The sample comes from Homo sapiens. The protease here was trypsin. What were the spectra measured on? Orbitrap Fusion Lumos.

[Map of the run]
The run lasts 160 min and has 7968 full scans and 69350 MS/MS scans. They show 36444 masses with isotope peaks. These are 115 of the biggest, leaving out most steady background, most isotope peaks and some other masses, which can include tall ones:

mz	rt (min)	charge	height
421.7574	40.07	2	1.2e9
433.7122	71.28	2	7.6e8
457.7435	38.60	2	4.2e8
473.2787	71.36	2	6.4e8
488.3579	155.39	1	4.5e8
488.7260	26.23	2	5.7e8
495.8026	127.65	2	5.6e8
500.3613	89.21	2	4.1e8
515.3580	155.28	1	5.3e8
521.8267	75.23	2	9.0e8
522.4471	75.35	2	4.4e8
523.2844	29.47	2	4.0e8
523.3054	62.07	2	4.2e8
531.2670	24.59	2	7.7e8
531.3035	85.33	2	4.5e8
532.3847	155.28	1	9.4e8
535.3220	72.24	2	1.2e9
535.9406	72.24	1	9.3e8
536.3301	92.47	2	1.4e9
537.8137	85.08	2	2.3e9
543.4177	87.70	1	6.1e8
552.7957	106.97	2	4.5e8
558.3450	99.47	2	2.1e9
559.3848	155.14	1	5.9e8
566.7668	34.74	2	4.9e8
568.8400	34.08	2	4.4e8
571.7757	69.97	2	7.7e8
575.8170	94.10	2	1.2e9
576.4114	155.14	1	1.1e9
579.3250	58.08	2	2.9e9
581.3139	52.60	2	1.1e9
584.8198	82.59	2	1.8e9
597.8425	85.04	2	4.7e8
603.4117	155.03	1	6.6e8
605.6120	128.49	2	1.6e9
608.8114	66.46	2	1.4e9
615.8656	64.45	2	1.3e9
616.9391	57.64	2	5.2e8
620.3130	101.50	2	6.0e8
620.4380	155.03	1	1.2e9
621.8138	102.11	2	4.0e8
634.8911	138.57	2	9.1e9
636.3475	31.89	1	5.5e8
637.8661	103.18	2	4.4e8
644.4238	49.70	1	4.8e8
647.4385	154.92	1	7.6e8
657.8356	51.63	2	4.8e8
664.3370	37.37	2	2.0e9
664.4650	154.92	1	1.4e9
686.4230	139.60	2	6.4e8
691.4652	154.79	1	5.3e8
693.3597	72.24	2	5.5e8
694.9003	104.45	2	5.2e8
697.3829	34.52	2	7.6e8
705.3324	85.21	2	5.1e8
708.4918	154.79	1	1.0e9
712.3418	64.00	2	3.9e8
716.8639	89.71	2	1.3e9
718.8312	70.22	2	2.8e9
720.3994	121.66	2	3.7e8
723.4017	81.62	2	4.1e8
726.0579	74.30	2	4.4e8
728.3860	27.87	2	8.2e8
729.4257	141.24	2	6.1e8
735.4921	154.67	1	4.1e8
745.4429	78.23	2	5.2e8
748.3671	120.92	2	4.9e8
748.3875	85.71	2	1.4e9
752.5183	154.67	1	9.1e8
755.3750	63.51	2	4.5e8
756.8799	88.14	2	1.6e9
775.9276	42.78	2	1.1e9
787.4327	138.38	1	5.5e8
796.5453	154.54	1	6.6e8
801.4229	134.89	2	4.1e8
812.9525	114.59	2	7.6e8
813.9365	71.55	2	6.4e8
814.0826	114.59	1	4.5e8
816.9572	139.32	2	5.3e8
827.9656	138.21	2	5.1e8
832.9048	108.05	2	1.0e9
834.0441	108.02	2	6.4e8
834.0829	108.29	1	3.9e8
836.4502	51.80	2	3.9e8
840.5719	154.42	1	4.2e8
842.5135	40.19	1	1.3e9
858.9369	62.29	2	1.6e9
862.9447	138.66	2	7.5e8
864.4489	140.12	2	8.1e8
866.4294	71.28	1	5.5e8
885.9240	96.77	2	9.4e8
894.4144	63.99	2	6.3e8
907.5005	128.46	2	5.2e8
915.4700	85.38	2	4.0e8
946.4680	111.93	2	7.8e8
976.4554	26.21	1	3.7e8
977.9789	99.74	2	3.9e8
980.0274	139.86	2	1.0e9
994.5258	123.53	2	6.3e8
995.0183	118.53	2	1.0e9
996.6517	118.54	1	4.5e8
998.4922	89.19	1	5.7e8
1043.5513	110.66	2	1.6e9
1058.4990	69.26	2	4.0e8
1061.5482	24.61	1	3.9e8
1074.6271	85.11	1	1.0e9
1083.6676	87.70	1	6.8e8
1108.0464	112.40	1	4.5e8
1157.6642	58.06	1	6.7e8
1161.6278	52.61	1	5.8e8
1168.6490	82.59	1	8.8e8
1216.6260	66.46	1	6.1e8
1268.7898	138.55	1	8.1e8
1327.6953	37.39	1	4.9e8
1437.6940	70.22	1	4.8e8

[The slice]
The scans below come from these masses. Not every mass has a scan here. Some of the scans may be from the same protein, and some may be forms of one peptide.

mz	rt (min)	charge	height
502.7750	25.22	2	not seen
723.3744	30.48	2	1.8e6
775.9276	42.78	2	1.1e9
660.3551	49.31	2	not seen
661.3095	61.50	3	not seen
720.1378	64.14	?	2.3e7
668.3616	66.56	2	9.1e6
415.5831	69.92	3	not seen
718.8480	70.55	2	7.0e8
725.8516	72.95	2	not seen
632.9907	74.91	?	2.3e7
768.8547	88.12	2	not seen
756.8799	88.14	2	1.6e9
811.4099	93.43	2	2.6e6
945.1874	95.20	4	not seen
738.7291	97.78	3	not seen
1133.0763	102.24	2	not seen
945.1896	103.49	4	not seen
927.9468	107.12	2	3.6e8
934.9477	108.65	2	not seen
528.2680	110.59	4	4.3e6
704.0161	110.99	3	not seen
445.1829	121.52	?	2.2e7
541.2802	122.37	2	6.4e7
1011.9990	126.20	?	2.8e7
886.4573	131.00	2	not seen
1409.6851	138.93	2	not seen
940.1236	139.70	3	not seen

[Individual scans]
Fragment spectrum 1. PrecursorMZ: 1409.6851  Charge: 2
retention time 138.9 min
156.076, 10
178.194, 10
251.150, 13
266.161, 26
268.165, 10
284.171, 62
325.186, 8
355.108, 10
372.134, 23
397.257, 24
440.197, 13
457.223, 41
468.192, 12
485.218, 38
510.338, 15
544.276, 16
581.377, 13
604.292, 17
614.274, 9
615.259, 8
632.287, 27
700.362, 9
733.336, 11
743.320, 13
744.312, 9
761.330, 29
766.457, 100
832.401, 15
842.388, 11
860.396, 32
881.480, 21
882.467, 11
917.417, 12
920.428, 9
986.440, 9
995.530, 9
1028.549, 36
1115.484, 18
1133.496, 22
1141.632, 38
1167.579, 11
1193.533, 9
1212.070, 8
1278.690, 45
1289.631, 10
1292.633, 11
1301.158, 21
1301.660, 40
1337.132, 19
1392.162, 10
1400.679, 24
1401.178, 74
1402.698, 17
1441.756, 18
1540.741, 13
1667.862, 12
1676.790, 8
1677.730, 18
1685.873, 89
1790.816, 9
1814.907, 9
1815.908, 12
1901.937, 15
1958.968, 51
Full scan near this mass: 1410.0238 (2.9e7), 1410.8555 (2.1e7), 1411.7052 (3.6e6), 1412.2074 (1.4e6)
Marked peaks: 284.171 (y2 +HK), 397.257 (y3 +L), 510.338 (y4 +L), 581.377 (y5 +A), 766.457 (y7 +GQ), 881.480 (y8 +D), 1028.549 (y9 +F), 1141.632 (y10 +L), 1278.690 (y11 +H), 1441.756 (y12 +Y), 1685.873 (y14 +PF), 1814.907 (y15 +E), 1901.937 (y16 +S), 1958.968 (y17 +G), 1167.579 (y20²⁺ +FEV), 1301.158 (y23²⁺ +PGL), 372.134 (b4), 485.218 (b5 +L), 632.287 (b6 +F), 761.330 (b7 +E), 860.396 (b8 +V), 917.417 (b9 +G), 1133.496 (b11 +SE), 1677.730 (b15), 1790.816 (b16 +L), 266.161 (y2-H2O), 1667.862 (y14-H2O), 1292.633 (y23-NH3²⁺), 614.274 (b6-H2O), 743.320 (b7-H2O), 842.388 (b8-H2O), 986.440 (b10-H2O), 1115.484 (b11-H2O), 457.223 (a5), 604.292 (a6), 733.336 (a7), 832.401 (a8), 1400.679 (parent-H2O²⁺), 1401.178 (parent-NH3²⁺), 251.150 (internal HL), 268.165 (internal PGL), 325.186 (internal GPGL), 544.276 (internal PGLFE), 1301.660 (y23²⁺ isotope), 1815.908 (y15 isotope)
Shortlist:
- C(cam)GPGLFEVGSEPFYHLFDGQALLHK (confidence 99%)
Protein: Retinoid isomerohydrolase (RPE65, Q16518)

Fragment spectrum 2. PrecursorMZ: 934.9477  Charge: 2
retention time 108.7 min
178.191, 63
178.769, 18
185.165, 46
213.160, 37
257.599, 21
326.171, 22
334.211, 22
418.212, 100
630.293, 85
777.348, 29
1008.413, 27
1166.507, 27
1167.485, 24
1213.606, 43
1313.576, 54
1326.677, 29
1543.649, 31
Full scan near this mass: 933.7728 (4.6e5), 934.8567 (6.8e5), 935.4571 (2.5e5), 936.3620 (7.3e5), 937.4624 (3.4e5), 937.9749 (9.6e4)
Marked peaks: 418.212 (y3 +PC(pam)K), 630.293 (y5 +PD), 777.348 (y6 +F), 1008.413 (y8 +C(cam)A), 1166.507 (y10 +GT), 1313.576 (y11 +F), 1543.649 (y13 +TE), 213.160 (b2 +IV), 185.165 (a2)
Shortlist:
- IVITEFGTC(cam)AFPDPC(pam)K (confidence 75%)
Protein: Retinoid isomerohydrolase (RPE65, Q16518), if the peptide is right

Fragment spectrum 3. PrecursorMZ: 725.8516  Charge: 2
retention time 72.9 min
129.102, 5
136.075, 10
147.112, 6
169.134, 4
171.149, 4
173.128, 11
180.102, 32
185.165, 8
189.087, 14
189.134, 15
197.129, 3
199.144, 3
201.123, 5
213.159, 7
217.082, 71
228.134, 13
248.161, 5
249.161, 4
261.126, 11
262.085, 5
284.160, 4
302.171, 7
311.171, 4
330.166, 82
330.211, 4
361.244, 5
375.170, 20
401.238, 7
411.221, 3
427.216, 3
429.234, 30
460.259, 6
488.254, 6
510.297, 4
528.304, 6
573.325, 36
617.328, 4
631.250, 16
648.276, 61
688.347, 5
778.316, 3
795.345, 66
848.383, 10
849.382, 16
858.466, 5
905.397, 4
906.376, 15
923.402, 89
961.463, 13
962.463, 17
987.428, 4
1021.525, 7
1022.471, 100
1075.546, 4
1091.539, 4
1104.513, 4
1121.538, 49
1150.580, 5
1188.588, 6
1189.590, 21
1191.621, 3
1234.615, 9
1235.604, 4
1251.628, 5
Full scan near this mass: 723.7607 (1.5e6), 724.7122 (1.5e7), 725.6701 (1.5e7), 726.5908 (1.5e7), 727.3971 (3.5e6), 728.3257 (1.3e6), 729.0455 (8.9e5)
Marked peaks: 189.134 (y1 +R(me)), 648.276 (y5), 795.345 (y6 +F), 923.402 (y7 +Q), 1022.471 (y8 +V), 1121.538 (y9 +V), 1234.615 (y10 +I), 217.082 (b2 +SE), 330.166 (b3 +I), 429.234 (b4 +V), 528.304 (b5 +V), 631.250 (y5-NH3), 778.316 (y6-NH3), 905.397 (y7-H2O), 906.376 (y7-NH3), 1104.513 (y9-NH3), 411.221 (b4-H2O), 510.297 (b5-H2O), 189.087 (a2), 302.171 (a3), 401.238 (a4), 171.149 (internal VV-CO), 185.165 (internal IV-CO), 199.144 (internal VV), 213.159 (internal IV), 228.134 (internal VQ)
Shortlist:
- SEIVVQFPC(cam)SDR(me) (confidence 90%)
Protein: Retinoid isomerohydrolase (RPE65, Q16518)

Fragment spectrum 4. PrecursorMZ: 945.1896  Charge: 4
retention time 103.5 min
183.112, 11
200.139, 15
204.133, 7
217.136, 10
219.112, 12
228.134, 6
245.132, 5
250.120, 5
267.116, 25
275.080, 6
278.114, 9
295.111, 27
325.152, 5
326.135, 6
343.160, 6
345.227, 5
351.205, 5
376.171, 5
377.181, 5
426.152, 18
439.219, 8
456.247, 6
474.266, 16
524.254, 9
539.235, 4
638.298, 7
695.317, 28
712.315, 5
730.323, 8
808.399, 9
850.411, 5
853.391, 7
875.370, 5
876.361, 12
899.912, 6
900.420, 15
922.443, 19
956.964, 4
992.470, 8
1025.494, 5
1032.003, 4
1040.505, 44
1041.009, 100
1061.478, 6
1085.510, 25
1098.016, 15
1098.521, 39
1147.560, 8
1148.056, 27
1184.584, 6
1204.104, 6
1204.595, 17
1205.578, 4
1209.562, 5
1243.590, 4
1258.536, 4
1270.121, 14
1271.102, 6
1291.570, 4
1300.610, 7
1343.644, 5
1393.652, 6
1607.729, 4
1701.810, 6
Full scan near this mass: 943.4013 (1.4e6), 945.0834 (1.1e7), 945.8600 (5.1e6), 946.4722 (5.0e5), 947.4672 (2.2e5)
Marked peaks: 204.133 (y2 +GK), 351.205 (y3 +F), 1343.644 (y12), 1243.590 (y23²⁺), 1300.610 (y24²⁺ +N), 900.420 (y25³⁺ +V), 1393.652 (y26²⁺ +S), 228.134 (b2 +QV), 343.160 (b3 +D), 456.247 (b4 +L), 730.323 (b6 +C(cam)N), 992.470 (b8 +YV), 325.152 (b3-H2O), 326.135 (b3-NH3), 439.219 (b4-NH3), 712.315 (b6-H2O), 875.370 (b7-H2O), 876.361 (b7-NH3), 1061.478 (b9-H2O), 1209.562 (b22-NH3²⁺), 200.139 (a2), 377.181 (internal NYV)
Shortlist:
- QVDLC(cam)NYVSVNGATAHPHIENDGTVYNIGNC(pam)FGK (confidence 30%)
Protein: Retinoid isomerohydrolase (RPE65, Q16518), if the peptide is right

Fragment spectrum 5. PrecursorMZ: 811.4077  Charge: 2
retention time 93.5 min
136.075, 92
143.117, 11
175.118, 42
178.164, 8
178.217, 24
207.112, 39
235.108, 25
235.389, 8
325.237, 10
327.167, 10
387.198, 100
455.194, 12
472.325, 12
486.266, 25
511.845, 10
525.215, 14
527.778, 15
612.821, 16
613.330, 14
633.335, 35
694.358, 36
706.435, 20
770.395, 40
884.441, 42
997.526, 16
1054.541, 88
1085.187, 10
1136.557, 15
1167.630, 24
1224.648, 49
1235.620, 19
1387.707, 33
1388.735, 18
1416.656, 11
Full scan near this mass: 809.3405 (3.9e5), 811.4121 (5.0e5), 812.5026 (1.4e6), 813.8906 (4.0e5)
Marked peaks: 175.118 (y1 +R), 387.198 (y3 +PD), 486.266 (y4 +V), 633.335 (y5 +F), 770.395 (y6 +H), 884.441 (y7 +N), 997.526 (y8 +L), 1054.541 (y9 +G), 527.778 (y9²⁺), 1167.630 (y10 +L), 1224.648 (y11 +G), 612.821 (y11²⁺), 1387.707 (y12 +Y), 694.358 (y12²⁺), 235.108 (b2 +YA), 455.194 (b4 +YG), 1136.557 (b10), 1235.620 (b11 +V), 207.112 (a2), 136.075 (Imm-Y)
Shortlist:
- YAYGLGLNHFVPDR (confidence 99%)
Protein: Retinoid isomerohydrolase (RPE65, Q16518)

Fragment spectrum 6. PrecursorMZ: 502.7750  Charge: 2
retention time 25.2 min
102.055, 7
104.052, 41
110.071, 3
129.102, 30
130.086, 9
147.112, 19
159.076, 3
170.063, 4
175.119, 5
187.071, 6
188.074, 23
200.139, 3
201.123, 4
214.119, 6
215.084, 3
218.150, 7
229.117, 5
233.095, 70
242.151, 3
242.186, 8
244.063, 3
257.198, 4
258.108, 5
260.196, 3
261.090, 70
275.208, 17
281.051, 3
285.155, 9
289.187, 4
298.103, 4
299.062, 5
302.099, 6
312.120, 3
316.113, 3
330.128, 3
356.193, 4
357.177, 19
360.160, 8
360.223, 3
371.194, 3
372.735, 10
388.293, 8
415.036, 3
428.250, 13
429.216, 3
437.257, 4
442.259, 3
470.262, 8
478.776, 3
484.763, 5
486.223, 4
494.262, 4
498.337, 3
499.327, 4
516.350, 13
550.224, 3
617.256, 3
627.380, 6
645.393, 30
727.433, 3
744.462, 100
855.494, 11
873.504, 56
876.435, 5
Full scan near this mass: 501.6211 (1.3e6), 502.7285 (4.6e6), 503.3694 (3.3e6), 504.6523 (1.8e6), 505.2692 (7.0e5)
Marked peaks: 147.112 (y1 +K), 275.208 (y2 +K), 388.293 (y3 +L), 516.350 (y4 +Q), 645.393 (y5 +E), 744.462 (y6 +V), 372.735 (y6²⁺), 873.504 (y7 +E), 437.257 (y7²⁺), 261.090 (b2 +ME), 360.160 (b3 +V), 617.256 (b5 +EQ), 129.102 (y1-H2O), 130.086 (y1-NH3), 257.198 (y2-H2O), 498.337 (y4-H2O), 499.327 (y4-NH3), 627.380 (y5-H2O), 727.433 (y6-NH3), 855.494 (y7-H2O), 428.250 (y7-H2O²⁺), 233.095 (a2), 494.262 (parent-NH3²⁺), 201.123 (internal EV-CO), 229.117 (internal EV), 242.151 (internal QL), 242.186 (internal LK), 258.108 (internal EQ), 357.177 (internal VEQ), 371.194 (internal EQL), 470.262 (internal VEQL), 486.223 (internal EVEQ), 102.055 (Imm-E), 104.052 (Imm-M)
Shortlist:
- MEVEQLKK (confidence 99%)
Protein: Guanine nucleotide-binding protein G(I)/G(S)/G(O) subunit gamma-T2 (GNGT2, O14610)

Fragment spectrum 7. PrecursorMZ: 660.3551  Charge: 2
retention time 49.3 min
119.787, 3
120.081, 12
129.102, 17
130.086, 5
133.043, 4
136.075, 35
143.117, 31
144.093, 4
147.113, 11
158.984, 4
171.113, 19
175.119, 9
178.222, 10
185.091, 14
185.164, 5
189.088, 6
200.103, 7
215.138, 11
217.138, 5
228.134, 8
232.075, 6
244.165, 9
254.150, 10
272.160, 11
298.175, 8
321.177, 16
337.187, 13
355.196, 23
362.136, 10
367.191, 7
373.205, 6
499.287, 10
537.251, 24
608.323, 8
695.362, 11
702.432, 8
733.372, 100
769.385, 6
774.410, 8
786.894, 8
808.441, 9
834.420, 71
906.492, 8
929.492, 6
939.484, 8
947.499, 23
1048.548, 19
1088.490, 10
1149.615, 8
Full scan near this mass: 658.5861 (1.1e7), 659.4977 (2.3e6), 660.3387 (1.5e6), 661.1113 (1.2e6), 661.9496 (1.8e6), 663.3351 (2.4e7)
Marked peaks: 147.113 (y1 +K), 321.177 (y3 +SS), 537.251 (y5 +SE), 733.372 (y7 +PV), 367.191 (y7²⁺), 834.420 (y8 +T), 947.499 (y9 +L), 1048.548 (y10 +T), 171.113 (b2 +GL), 272.160 (b3 +T), 373.205 (b4 +T), 129.102 (y1-H2O), 130.086 (y1-NH3), 929.492 (y9-H2O), 254.150 (b3-H2O), 355.196 (b4-H2O), 143.117 (a2), 244.165 (a3), 215.138 (internal LT), 298.175 (internal TPV)
Shortlist:
- GLTTLTPVSESSK (confidence 99%)
Protein: Sodium- and chloride-dependent creatine transporter 1 (SLC6A8, P48029)

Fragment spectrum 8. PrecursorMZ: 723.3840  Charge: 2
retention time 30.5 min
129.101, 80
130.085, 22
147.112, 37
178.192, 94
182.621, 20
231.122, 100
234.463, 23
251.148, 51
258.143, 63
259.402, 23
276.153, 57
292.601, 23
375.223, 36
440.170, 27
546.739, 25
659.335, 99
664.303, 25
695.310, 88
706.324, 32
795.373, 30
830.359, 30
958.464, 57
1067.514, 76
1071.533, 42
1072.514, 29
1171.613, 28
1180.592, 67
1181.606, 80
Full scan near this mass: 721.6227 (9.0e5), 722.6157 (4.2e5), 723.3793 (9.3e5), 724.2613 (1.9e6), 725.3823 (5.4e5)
Marked peaks: 147.112 (y1 +K), 276.153 (y2 +E), 375.223 (y3 +V), 1067.514 (y9), 1180.592 (y10 +L), 659.335 (y11²⁺ +H), 958.464 (b8), 1071.533 (b9 +L), 129.101 (y1-H2O), 130.085 (y1-NH3), 258.143 (y2-H2O), 251.148 (internal HL)
Shortlist:
- KHLEDTAYLVEK (confidence 99%)
Protein: Clusterin-like protein 1 (CLUL1, Q15846)

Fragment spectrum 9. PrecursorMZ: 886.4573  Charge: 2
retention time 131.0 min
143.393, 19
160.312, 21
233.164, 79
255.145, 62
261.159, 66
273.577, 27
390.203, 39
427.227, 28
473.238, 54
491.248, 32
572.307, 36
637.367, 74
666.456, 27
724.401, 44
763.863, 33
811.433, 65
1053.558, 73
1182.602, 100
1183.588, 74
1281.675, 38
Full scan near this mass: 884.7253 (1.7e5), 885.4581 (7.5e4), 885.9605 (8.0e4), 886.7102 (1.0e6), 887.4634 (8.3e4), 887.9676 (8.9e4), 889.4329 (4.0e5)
Marked peaks: 255.145 (y2 +HV), 427.227 (y4 +TA), 637.367 (y6 +PL), 724.401 (y7 +S), 811.433 (y8 +S), 1053.558 (y10 +EL), 1182.602 (y11 +E), 1281.675 (y12 +V), 261.159 (b2 +LF), 390.203 (b3 +E), 491.248 (b4 +T), 473.238 (b4-H2O), 572.307 (b5-H2O), 233.164 (a2)
Shortlist:
- LFETVEELSSPLTAHV (confidence 99%)
Protein: Retinoid isomerohydrolase (RPE65, Q16518)

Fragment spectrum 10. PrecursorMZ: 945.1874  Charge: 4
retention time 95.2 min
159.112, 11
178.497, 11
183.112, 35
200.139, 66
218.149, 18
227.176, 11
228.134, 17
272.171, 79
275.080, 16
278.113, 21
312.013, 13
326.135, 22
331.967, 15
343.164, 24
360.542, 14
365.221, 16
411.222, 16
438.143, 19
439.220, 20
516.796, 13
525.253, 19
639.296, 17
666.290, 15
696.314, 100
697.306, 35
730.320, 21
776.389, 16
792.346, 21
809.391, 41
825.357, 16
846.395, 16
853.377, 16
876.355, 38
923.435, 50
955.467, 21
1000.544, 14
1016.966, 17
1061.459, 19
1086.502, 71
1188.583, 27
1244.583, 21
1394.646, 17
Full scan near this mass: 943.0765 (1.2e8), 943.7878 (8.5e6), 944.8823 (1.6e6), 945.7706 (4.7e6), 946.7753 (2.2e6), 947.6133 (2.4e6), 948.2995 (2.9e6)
Marked peaks: 525.253 (y4), 639.296 (y5 +N), 696.314 (y6 +G), 809.391 (y7 +I), 923.435 (y8 +N), 1086.502 (y9 +Y), 228.134 (b2 +QV), 343.164 (b3 +D), 730.320 (b6 +LC(cam)N), 326.135 (b3-NH3), 439.220 (b4-NH3), 876.355 (b7-NH3), 1061.459 (b9-H2O), 200.139 (a2), 275.080 (internal C(cam)N), 278.113 (internal NY), 438.143 (internal C(cam)NY)
Shortlist:
- QVDLC(cam)NYVSVNGATAHPHIENDGTVYNIGNC(pam)FGK (confidence 40%)
Protein: Retinoid isomerohydrolase (RPE65, Q16518), if the peptide is right

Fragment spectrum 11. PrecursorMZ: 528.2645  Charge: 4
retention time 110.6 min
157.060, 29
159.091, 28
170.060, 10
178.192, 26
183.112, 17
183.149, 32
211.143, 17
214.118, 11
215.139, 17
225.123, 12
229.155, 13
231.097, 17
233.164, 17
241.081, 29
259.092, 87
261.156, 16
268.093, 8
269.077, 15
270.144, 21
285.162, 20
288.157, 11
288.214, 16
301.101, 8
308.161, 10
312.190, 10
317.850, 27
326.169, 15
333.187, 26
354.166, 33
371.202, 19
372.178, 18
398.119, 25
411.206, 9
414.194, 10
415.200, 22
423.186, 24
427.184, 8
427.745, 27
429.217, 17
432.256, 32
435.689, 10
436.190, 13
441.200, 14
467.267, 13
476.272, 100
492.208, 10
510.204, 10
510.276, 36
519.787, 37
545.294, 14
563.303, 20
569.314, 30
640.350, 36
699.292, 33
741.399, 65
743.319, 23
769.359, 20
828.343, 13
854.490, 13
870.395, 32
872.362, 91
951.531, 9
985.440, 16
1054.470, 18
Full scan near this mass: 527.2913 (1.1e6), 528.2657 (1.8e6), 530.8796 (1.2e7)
Marked peaks: 333.187 (y3 +TGR), 432.256 (y4 +V), 569.314 (y5 +H), 285.162 (y5²⁺), 640.350 (y6 +A), 214.118 (y6³⁺), 741.399 (y7 +T), 371.202 (y7²⁺), 854.490 (y8 +L), 427.745 (y8²⁺), 951.531 (y9 +P), 476.272 (y9²⁺), 317.850 (y9³⁺), 519.787 (y10²⁺ +S), 563.303 (y11²⁺ +S), 261.156 (b2 +LF), 743.319 (b6), 872.362 (b7 +E), 985.440 (b8 +L), 467.267 (y9-H2O²⁺), 1054.470 (b9-H2O), 233.164 (a2), 183.149 (internal PL-CO), 211.143 (internal PL), 215.139 (internal LT), 231.097 (internal EE-CO), 241.081 (internal EE-H2O), 259.092 (internal EE), 270.144 (internal LSS-H2O), 288.157 (internal LSS), 312.190 (internal PLT), 354.166 (internal EEL-H2O), 372.178 (internal EEL)
Shortlist:
- LFETVEELSSPLTAHVTGR, carrying an aluminium ion in place of three protons (+23.958 Da) at an undetermined site (confidence 90%)
Protein: Retinoid isomerohydrolase (RPE65, Q16518)

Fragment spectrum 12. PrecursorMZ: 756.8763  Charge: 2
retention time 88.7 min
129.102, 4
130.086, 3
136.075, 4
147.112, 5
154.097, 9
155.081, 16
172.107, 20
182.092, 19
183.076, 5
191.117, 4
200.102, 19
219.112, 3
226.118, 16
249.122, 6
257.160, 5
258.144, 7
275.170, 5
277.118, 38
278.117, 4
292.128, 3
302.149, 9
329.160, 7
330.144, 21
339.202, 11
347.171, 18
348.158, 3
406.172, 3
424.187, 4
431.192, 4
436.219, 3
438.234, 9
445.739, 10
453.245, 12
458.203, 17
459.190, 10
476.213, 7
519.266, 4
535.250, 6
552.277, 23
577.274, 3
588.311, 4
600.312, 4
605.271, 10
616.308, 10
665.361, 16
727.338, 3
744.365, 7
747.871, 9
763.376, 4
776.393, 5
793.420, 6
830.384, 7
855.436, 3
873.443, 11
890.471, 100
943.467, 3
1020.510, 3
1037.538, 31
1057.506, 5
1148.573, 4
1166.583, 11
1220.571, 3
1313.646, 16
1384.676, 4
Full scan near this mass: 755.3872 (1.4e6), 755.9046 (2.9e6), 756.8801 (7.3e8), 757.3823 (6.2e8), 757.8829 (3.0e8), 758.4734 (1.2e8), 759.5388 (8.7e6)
Marked peaks: 147.112 (y1 +K), 275.170 (y2 +Q), 438.234 (y3 +Y), 552.277 (y4 +N), 665.361 (y5 +I), 793.420 (y6 +Q), 890.471 (y7 +P), 445.739 (y7²⁺), 1037.538 (y8 +F), 1166.583 (y9 +E), 1313.646 (y10 +F), 1384.676 (y11 +A), 200.102 (b2 +QA), 347.171 (b3 +F), 476.213 (b4 +E), 129.102 (y1-H2O), 130.086 (y1-NH3), 257.160 (y2-H2O), 258.144 (y2-NH3), 535.250 (y4-NH3), 776.393 (y6-NH3), 873.443 (y7-NH3), 1020.510 (y8-NH3), 1148.573 (y9-H2O), 182.092 (b2-H2O), 183.076 (b2-NH3), 329.160 (b3-H2O), 330.144 (b3-NH3), 458.203 (b4-H2O), 459.190 (b4-NH3), 605.271 (b5-H2O), 830.384 (b7-H2O), 943.467 (b8-H2O), 1057.506 (b9-H2O), 1220.571 (b10-H2O), 172.107 (a2), 747.871 (parent-H2O²⁺), 191.117 (internal AF-CO), 219.112 (internal AF), 226.118 (internal PQ), 249.122 (internal FE-CO), 277.118 (internal FE), 292.128 (internal YQ), 339.202 (internal PQI), 406.172 (internal NYQ), 424.187 (internal FEF), 453.245 (internal PQIN), 616.308 (internal PQINY), 744.365 (internal PQINYQ), 136.075 (Imm-Y)
Shortlist:
- QAFEFPQINYQK (confidence 99%)
Protein: Retinoid isomerohydrolase (RPE65, Q16518)

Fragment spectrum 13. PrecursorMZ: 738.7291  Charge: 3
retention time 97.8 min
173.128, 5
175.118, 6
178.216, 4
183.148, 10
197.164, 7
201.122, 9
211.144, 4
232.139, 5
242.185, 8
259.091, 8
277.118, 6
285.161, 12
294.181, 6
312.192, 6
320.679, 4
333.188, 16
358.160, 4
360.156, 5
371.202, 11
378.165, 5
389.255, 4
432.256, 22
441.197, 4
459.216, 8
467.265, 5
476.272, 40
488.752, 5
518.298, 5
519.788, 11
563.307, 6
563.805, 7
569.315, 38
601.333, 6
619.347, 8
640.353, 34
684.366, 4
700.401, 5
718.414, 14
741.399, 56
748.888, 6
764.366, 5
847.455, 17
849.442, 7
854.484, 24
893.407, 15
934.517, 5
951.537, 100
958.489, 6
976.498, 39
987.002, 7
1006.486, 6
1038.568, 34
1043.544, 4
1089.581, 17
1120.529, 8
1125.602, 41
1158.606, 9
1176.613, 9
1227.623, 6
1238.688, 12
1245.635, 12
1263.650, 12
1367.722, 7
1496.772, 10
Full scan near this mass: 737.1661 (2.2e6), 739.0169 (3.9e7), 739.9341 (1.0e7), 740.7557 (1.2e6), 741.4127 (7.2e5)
Against scan 11, this peptide measures about 104.14 Da heavier. Recurring here: that scan's y6, y7, y7²⁺, y8, y9, y9²⁺, y10²⁺ and y11²⁺. Shifted by that mass: scan 11's b6 to 847.455 (b7 here), b7 to 976.498 (b8 here), b8 to 1089.581 (b9 here).
Marked peaks: 175.118 (y1 +R), 232.139 (y2 +G), 333.188 (y3 +T), 432.256 (y4 +V), 569.315 (y5 +H), 285.161 (y5²⁺), 640.353 (y6 +A), 320.679 (y6²⁺), 741.399 (y7 +T), 371.202 (y7²⁺), 854.484 (y8 +L), 951.537 (y9 +P), 476.272 (y9²⁺), 1038.568 (y10 +S), 519.788 (y10²⁺), 1125.602 (y11 +S), 563.307 (y11²⁺), 1238.688 (y12 +L), 1367.722 (y13 +E), 684.366 (y13²⁺), 1496.772 (y14 +E), 748.888 (y14²⁺), 987.002 (y18²⁺), 1043.544 (y19²⁺ +L), 242.185 (b2 +KL), 389.255 (b3 +F), 518.298 (b4 +E), 619.347 (b5 +T), 718.414 (b6 +V), 847.455 (b7 +E), 976.498 (b8 +E), 488.752 (b8²⁺), 1089.581 (b9 +L), 1176.613 (b10 +S), 1263.650 (b11 +S), 934.517 (y9-NH3), 467.265 (y9-H2O²⁺), 601.333 (b5-H2O), 700.401 (b6-H2O), 958.489 (b8-H2O), 1158.606 (b10-H2O), 1245.635 (b11-H2O), 173.128 (internal TV-CO), 183.148 (internal PL-CO), 201.122 (internal TV), 211.144 (internal PL), 259.091 (internal EE), 277.118 (internal FE), 294.181 (internal PLT-H2O), 312.192 (internal PLT), 358.160 (internal VEE), 360.156 (internal FET-H2O), 378.165 (internal FET), 563.805 (y11²⁺ isotope)
Shortlist:
- KLFETVEELSSPLTAHVTGR (confidence 99%)
Protein: Retinoid isomerohydrolase (RPE65, Q16518)

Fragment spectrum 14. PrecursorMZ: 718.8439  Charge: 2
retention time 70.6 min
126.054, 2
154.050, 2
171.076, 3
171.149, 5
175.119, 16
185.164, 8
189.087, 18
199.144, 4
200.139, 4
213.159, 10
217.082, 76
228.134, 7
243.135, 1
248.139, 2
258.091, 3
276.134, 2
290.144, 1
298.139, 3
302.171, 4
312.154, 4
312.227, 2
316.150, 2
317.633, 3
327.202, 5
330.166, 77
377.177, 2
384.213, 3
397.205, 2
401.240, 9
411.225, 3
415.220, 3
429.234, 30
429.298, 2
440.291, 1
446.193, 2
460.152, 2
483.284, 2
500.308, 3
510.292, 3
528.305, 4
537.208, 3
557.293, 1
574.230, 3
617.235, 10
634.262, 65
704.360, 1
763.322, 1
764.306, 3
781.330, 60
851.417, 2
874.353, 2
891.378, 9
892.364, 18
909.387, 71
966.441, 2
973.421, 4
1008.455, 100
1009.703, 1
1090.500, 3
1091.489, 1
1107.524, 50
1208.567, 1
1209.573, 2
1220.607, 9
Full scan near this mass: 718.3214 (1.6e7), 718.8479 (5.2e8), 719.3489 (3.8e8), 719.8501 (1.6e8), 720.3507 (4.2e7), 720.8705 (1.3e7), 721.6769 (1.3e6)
Relative to scan 3, this peptide measures about 14.02 Da lighter. Shared peaks include scan 3's b2, b3, b4 and b5. Shifted by that mass: that scan's y1 to 175.119, y5 to 634.262, y6 to 781.330, y7 to 909.387, y8 to 1008.455.
Marked peaks: 175.119 (y1 +R), 290.144 (y2 +D), 377.177 (y3 +S), 537.208 (y4 +C(cam)), 634.262 (y5 +P), 781.330 (y6 +F), 909.387 (y7 +Q), 1008.455 (y8 +V), 1107.524 (y9 +V), 1220.607 (y10 +I), 217.082 (b2 +SE), 330.166 (b3 +I), 429.234 (b4 +V), 528.305 (b5 +V), 617.235 (y5-NH3), 763.322 (y6-H2O), 764.306 (y6-NH3), 891.378 (y7-H2O), 892.364 (y7-NH3), 446.193 (y7-H2O²⁺), 1090.500 (y9-NH3), 312.154 (b3-H2O), 411.225 (b4-H2O), 510.292 (b5-H2O), 189.087 (a2), 302.171 (a3), 401.240 (a4), 500.308 (a5), 171.149 (internal VV-CO), 185.164 (internal IV-CO), 199.144 (internal VV), 200.139 (internal VQ-CO), 213.159 (internal IV), 228.134 (internal VQ), 243.135 (internal EI), 248.139 (internal QF-CO), 258.091 (internal PC(cam)), 276.134 (internal QF), 312.227 (internal IVV), 327.202 (internal VVQ), 460.152 (internal PC(cam)SD)
Shortlist:
- SEIVVQFPC(cam)SDR (confidence 99%)
Protein: Retinoid isomerohydrolase (RPE65, Q16518)

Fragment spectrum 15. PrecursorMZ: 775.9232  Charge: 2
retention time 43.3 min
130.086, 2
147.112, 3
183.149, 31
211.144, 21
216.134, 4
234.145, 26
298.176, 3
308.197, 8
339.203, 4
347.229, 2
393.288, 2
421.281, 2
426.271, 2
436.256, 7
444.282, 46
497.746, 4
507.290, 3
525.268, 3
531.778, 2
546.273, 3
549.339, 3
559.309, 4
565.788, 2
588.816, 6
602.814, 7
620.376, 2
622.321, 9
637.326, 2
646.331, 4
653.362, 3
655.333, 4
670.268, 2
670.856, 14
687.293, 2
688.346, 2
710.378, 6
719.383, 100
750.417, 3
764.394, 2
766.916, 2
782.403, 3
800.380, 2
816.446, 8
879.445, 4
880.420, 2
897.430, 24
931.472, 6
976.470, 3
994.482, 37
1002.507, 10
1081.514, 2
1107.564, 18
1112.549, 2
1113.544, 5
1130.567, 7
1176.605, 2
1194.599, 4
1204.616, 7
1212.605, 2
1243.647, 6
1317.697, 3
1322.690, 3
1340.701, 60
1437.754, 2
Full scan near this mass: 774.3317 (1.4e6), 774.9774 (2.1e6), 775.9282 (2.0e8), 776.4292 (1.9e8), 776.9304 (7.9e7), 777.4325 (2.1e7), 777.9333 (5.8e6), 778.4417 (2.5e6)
Marked peaks: 147.112 (y1 +K), 234.145 (y2 +S), 347.229 (y3 +I), 444.282 (y4 +P), 559.309 (y5 +D), 688.346 (y6 +E), 816.446 (y7 +K), 931.472 (y8 +D), 1002.507 (y9 +A), 1130.567 (y10 +Q), 565.788 (y10²⁺), 1243.647 (y11 +L), 1340.701 (y12 +P), 670.856 (y12²⁺), 1437.754 (y13 +P), 719.383 (y13²⁺), 211.144 (b2 +IP), 308.197 (b3 +P), 421.281 (b4 +L), 549.339 (b5 +Q), 620.376 (b6 +A), 1107.564 (b10), 1204.616 (b11 +P), 602.814 (b11²⁺), 1317.697 (b12 +I), 130.086 (y1-NH3), 216.134 (y2-H2O), 426.271 (y4-H2O), 1112.549 (y10-H2O), 1113.544 (y10-NH3), 1322.690 (y12-H2O), 710.378 (y13-H2O²⁺), 183.149 (a2), 393.288 (a4), 766.916 (parent-H2O²⁺), 298.176 (internal PIS), 339.203 (internal PLQ), 436.256 (internal PPLQ), 507.290 (internal PPLQA), 525.268 (internal PLQAD), 622.321 (internal PPLQAD), 653.362 (internal PLQADK)
Shortlist:
- IPPLQADKEDPISK (confidence 99%)
Protein: Retinoid isomerohydrolase (RPE65, Q16518)

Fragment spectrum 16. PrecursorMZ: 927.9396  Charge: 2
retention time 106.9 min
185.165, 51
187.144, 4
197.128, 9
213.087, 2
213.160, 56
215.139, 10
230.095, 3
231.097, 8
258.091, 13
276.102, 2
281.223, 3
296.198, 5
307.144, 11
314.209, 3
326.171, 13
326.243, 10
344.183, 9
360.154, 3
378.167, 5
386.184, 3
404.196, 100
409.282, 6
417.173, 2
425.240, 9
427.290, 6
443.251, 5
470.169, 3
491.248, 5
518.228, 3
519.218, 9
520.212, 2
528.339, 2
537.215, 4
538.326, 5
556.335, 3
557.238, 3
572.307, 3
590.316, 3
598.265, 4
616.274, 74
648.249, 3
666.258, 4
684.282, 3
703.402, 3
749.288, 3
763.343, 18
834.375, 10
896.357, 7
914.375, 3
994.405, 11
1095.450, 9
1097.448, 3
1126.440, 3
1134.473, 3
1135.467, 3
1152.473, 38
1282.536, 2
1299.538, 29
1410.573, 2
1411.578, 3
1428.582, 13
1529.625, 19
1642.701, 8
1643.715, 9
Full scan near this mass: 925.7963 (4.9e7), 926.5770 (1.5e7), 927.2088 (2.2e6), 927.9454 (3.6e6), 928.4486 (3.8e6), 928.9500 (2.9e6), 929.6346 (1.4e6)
Marked peaks: 307.144 (y2 +C(cam)K), 404.196 (y3 +P), 519.218 (y4 +D), 616.274 (y5 +P), 763.343 (y6 +F), 834.375 (y7 +A), 994.405 (y8 +C(cam)), 1095.450 (y9 +T), 1152.473 (y10 +G), 1299.538 (y11 +F), 1428.582 (y12 +E), 1529.625 (y13 +T), 1642.701 (y14 +I), 213.160 (b2 +IV), 326.243 (b3 +I), 427.290 (b4 +T), 556.335 (b5 +E), 703.402 (b6 +F), 386.184 (y3-H2O), 598.265 (y5-H2O), 1134.473 (y10-H2O), 1135.467 (y10-NH3), 1282.536 (y11-NH3), 1410.573 (y12-H2O), 1411.578 (y12-NH3), 409.282 (b4-H2O), 538.326 (b5-H2O), 185.165 (a2), 528.339 (a5), 187.144 (internal IT-CO), 197.128 (internal IT-H2O), 213.087 (internal PD), 215.139 (internal IT), 230.095 (internal PC(cam)-CO), 231.097 (internal TE), 258.091 (internal PC(cam)), 314.209 (internal VIT), 326.171 (internal ITE-H2O), 344.183 (internal ITE), 360.154 (internal FPD), 443.251 (internal VITE), 470.169 (internal PDPC(cam)), 491.248 (internal ITEF), 1643.715 (y14 isotope)
Shortlist:
- IVITEFGTC(cam)AFPDPC(cam)K (confidence 99%)
Protein: Retinoid isomerohydrolase (RPE65, Q16518)

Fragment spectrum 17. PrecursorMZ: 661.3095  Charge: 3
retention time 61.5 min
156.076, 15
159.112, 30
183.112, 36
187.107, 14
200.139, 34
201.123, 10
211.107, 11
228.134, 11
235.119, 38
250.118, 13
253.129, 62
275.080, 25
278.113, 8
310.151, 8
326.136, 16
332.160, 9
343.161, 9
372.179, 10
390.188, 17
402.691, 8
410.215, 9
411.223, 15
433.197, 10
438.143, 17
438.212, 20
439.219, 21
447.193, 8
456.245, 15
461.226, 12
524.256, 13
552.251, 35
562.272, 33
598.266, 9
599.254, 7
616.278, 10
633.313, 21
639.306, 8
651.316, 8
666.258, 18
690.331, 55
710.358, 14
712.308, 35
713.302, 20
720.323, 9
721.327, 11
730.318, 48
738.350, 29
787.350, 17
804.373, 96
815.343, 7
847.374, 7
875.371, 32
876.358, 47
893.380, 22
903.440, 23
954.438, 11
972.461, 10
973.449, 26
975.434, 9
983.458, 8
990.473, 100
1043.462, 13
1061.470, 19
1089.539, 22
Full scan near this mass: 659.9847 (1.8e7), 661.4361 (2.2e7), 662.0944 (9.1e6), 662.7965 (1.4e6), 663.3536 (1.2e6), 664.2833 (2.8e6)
Marked peaks: 156.076 (y1 +H), 253.129 (y2 +P), 390.188 (y3 +H), 461.226 (y4 +A), 562.272 (y5 +T), 633.313 (y6 +A), 690.331 (y7 +G), 804.373 (y8 +N), 402.691 (y8²⁺), 903.440 (y9 +V), 990.473 (y10 +S), 1089.539 (y11 +V), 228.134 (b2 +QV), 343.161 (b3 +D), 456.245 (b4 +L), 616.278 (b5 +C(cam)), 730.318 (b6 +N), 893.380 (b7 +Y), 235.119 (y2-H2O), 372.179 (y3-H2O), 787.350 (y8-NH3), 972.461 (y10-H2O), 973.449 (y10-NH3), 211.107 (b2-NH3), 326.136 (b3-NH3), 439.219 (b4-NH3), 598.266 (b5-H2O), 599.254 (b5-NH3), 712.308 (b6-H2O), 875.371 (b7-H2O), 876.358 (b7-NH3), 1061.470 (b9-H2O), 200.139 (a2), 159.112 (internal VS-CO), 187.107 (internal VS), 250.118 (internal NY-CO), 275.080 (internal C(cam)N), 278.113 (internal NY), 310.151 (internal TAH), 438.143 (internal C(cam)NY)
Shortlist:
- QVDLC(cam)NYVSVNGATAHPH (confidence 99%)
Protein: Retinoid isomerohydrolase (RPE65, Q16518)

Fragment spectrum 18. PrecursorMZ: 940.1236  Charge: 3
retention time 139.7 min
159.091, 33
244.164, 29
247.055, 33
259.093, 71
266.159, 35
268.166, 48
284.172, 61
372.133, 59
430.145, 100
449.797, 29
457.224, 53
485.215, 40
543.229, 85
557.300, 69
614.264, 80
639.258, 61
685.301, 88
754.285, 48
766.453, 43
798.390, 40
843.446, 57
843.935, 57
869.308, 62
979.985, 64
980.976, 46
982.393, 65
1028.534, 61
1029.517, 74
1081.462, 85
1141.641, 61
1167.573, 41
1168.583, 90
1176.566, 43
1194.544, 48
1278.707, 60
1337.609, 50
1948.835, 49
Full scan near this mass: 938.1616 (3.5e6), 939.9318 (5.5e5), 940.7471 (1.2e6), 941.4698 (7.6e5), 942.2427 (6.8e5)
Same neutral mass as scan 1, in a different charge state. Recurring here: scan 1's b4, b5, y2, y7, y9, y10, y11 and y20²⁺.
Marked peaks: 284.172 (y2 +HK), 766.453 (y7), 1028.534 (y9 +FD), 1141.641 (y10 +L), 1278.707 (y11 +H), 843.446 (y14²⁺ +PFY), 979.985 (y17²⁺ +GSE), 1029.517 (y18²⁺ +V), 1167.573 (y20²⁺ +FE), 372.133 (b4), 485.215 (b5 +L), 266.159 (y2-H2O), 614.264 (b6-H2O), 268.166 (internal PGL)
Shortlist:
- C(cam)GPGLFEVGSEPFYHLFDGQALLHK (confidence 90%)
Protein: Retinoid isomerohydrolase (RPE65, Q16518)

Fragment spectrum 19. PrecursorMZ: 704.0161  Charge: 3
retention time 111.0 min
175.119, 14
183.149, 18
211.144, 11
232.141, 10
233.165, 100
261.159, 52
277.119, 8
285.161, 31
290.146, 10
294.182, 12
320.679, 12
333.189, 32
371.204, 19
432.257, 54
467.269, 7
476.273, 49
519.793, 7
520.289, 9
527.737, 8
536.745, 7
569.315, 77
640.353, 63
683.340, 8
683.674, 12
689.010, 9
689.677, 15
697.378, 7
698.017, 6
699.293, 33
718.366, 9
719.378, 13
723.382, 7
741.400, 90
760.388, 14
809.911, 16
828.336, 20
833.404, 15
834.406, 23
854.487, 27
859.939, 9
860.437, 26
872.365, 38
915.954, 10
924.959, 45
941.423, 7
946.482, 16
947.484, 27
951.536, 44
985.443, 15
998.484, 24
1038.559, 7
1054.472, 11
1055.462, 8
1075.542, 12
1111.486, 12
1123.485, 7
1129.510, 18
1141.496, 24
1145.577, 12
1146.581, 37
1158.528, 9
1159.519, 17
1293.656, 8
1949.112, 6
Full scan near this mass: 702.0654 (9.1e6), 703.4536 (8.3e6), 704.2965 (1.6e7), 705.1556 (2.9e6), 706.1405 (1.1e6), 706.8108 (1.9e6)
Same neutral mass as scan 11, at another charge and at about the same time. Recurring here: scan 11's y5²⁺, y6, y7, y7²⁺, y8, y9, y9²⁺ and y10²⁺.
Marked peaks: 175.119 (y1 +R), 232.141 (y2 +G), 333.189 (y3 +T), 432.257 (y4 +V), 569.315 (y5 +H), 285.161 (y5²⁺), 640.353 (y6 +A), 320.679 (y6²⁺), 741.400 (y7 +T), 371.204 (y7²⁺), 854.487 (y8 +L), 951.536 (y9 +P), 476.273 (y9²⁺), 519.793 (y10²⁺ +S), 261.159 (b2 +LF), 872.365 (b7), 985.443 (b8 +L), 1159.519 (b10 +SS), 723.382 (y7-H2O), 467.269 (y9-H2O²⁺), 1054.472 (b9-H2O), 1141.496 (b10-H2O), 233.165 (a2), 698.017 (parent-H2O³⁺), 183.149 (internal PL-CO), 211.144 (internal PL), 520.289 (internal PLTAH)
Shortlist:
- LFETVEELSSPLTAHVTGR, carrying an aluminium ion in place of three protons (+23.958 Da) at an undetermined site (confidence 90%)
Protein: Retinoid isomerohydrolase (RPE65, Q16518)

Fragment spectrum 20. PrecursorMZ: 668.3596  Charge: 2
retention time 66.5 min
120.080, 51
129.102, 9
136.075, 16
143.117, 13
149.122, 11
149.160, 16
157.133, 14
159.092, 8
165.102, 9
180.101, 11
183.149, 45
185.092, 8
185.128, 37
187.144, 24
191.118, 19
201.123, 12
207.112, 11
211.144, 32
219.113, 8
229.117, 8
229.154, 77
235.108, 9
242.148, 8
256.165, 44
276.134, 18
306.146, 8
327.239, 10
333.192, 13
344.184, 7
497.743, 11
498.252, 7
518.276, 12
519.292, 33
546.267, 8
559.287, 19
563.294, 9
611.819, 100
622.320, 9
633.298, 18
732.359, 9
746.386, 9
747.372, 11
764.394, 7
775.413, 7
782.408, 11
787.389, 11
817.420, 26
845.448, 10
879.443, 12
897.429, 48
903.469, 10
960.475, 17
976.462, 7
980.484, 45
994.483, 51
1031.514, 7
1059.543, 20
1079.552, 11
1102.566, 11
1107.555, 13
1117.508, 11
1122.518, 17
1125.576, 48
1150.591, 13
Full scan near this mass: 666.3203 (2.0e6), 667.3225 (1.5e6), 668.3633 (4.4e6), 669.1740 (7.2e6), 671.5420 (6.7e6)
Against scan 15, this peptide measures about 215.13 Da lighter. Shared peaks include scan 15's b2 and b10. Shifted by that mass, divided by the ion's charge: that scan's y4 to 229.154 (y2 here), y5 to 344.184 (y3 here), y9 to 787.389 (y7 here), y12 to 1125.576 (y10 here), y12²⁺ to 563.294 (y10²⁺ here).
Marked peaks: 229.154 (y2 +PI), 344.184 (y3 +D), 787.389 (y7), 1125.576 (y10 +PLQ), 563.294 (y10²⁺), 611.819 (y11²⁺ +P), 211.144 (b2 +IP), 1107.555 (b10), 897.429 (y8-H2O), 183.149 (a2), 622.320 (internal PPLQAD)
Shortlist:
- IPPLQADKEDPI (confidence 55%)
Protein: Retinoid isomerohydrolase (RPE65, Q16518), if the peptide is right

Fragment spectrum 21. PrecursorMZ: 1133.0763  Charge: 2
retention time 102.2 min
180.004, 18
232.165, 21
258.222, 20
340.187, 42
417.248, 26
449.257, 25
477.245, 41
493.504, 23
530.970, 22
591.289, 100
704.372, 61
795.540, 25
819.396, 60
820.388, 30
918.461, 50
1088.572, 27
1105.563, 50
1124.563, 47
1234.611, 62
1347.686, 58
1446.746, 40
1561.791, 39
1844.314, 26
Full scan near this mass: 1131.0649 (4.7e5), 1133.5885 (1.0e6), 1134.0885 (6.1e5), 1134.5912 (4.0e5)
Marked peaks: no assignments
Shortlist: not identified

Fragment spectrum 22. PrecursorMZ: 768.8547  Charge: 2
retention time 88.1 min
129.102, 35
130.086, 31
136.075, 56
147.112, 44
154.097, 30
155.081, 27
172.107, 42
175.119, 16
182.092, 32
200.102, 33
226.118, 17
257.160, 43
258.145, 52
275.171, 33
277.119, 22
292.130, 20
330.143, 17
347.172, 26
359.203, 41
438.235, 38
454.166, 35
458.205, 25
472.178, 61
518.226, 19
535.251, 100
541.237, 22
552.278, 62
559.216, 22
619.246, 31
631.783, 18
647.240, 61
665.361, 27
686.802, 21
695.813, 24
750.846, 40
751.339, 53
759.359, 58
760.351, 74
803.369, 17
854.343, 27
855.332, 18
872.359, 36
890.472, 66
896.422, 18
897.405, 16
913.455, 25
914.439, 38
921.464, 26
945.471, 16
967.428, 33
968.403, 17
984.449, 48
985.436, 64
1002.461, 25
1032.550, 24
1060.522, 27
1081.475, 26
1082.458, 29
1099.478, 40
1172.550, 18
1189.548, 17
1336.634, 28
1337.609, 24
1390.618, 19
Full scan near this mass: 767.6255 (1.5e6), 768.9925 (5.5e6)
Relative to scan 12, this peptide measures about 23.96 Da heavier. The peaks in common include scan 12's b2, b3, y1, y2, y3, y4, y5 and y7. Moved by the same mass: scan 12's y10 to 1337.609.
Marked peaks: 147.112 (y1 +K), 275.171 (y2 +Q), 438.235 (y3 +Y), 552.278 (y4 +N), 665.361 (y5 +I), 890.472 (y7 +PQ), 1337.609 (y10 +FE(al)F), 200.102 (b2 +QA), 347.172 (b3 +F), 647.240 (b5 +E(al)F), 872.359 (b7 +PQ), 985.436 (b8 +I), 1099.478 (b9 +N), 129.102 (y1-H2O), 130.086 (y1-NH3), 257.160 (y2-H2O), 258.145 (y2-NH3), 535.251 (y4-NH3), 182.092 (b2-H2O), 330.143 (b3-NH3), 854.343 (b7-H2O), 855.332 (b7-NH3), 967.428 (b8-H2O), 968.403 (b8-NH3), 1081.475 (b9-H2O), 1082.458 (b9-NH3), 172.107 (a2), 619.246 (a5), 226.118 (internal PQ), 292.130 (internal YQ), 136.075 (Imm-Y)
Shortlist:
- QAFEFPQINYQK with an aluminium ion in place of three protons (+23.958 Da) (unlocalised) (confidence 90%)
Protein: Retinoid isomerohydrolase (RPE65, Q16518)

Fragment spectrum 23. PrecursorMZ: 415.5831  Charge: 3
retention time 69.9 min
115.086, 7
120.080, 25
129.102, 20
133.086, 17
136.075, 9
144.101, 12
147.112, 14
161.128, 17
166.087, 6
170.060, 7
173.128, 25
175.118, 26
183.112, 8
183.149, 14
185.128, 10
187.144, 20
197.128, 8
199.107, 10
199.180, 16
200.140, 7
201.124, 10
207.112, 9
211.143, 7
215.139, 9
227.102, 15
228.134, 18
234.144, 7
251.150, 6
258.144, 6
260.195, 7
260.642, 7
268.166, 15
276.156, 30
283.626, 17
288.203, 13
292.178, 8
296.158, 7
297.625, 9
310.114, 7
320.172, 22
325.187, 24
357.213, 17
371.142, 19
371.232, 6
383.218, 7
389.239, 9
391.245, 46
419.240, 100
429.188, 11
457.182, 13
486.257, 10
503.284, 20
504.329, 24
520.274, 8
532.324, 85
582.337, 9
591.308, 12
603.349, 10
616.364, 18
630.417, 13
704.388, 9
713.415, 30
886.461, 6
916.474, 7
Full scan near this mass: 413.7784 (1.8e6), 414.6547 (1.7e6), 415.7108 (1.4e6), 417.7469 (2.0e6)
Marked peaks: no assignments
Shortlist: no confident match

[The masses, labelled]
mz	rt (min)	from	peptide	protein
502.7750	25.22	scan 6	MEVEQLKK	GNGT2
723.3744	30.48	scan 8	KHLEDTAYLVEK	CLUL1
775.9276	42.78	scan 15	IPPLQADKEDPISK	RPE65
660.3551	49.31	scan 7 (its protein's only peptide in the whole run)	GLTTLTPVSESSK	SLC6A8 (rests on one peptide)
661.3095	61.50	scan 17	QVDLC(cam)NYVSVNGATAHPH	RPE65
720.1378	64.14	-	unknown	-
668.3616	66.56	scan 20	IPPLQADKEDPI (uncertain)	RPE65, if the peptide is right
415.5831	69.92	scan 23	unknown	-
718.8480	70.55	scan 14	SEIVVQFPC(cam)SDR	RPE65
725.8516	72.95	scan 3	SEIVVQFPC(cam)SDR(me)	RPE65
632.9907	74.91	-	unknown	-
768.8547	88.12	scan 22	QAFEFPQINYQK + an aluminium ion in place of three protons (+23.958 Da) (site open)	RPE65
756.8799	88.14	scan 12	QAFEFPQINYQK	RPE65
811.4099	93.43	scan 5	YAYGLGLNHFVPDR	RPE65
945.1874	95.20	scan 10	QVDLC(cam)NYVSVNGATAHPHIENDGTVYNIGNC(pam)FGK (only a guess)	RPE65, if the peptide is right
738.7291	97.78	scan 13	KLFETVEELSSPLTAHVTGR	RPE65
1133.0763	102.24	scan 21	unknown	-
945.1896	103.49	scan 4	QVDLC(cam)NYVSVNGATAHPHIENDGTVYNIGNC(pam)FGK (only a guess)	RPE65, if the peptide is right
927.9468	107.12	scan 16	IVITEFGTC(cam)AFPDPC(cam)K	RPE65
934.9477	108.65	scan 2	IVITEFGTC(cam)AFPDPC(pam)K (uncertain)	RPE65, if the peptide is right
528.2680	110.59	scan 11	LFETVEELSSPLTAHVTGR with an aluminium ion in place of three protons (+23.958 Da) (unlocalised)	RPE65
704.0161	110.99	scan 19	LFETVEELSSPLTAHVTGR, carrying an aluminium ion in place of three protons (+23.958 Da) at an undetermined site	RPE65
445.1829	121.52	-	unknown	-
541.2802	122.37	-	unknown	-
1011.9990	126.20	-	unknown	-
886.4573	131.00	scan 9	LFETVEELSSPLTAHV	RPE65
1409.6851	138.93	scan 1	C(cam)GPGLFEVGSEPFYHLFDGQALLHK	RPE65
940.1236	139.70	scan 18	C(cam)GPGLFEVGSEPFYHLFDGQALLHK	RPE65

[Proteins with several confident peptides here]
- Scans 1, 3, 5, 9, 11, 12, 13, 14, 15, 16, 17, 18, 19 and 22: 10 peptides of Retinoid isomerohydrolase (RPE65, Q16518). These scans cover residues 14-33, 45-69, 98-113, 165-182, 209-234, 414-425 and 433-446 of its 533 residues. Scans 2, 4, 10 and 20 may belong here too.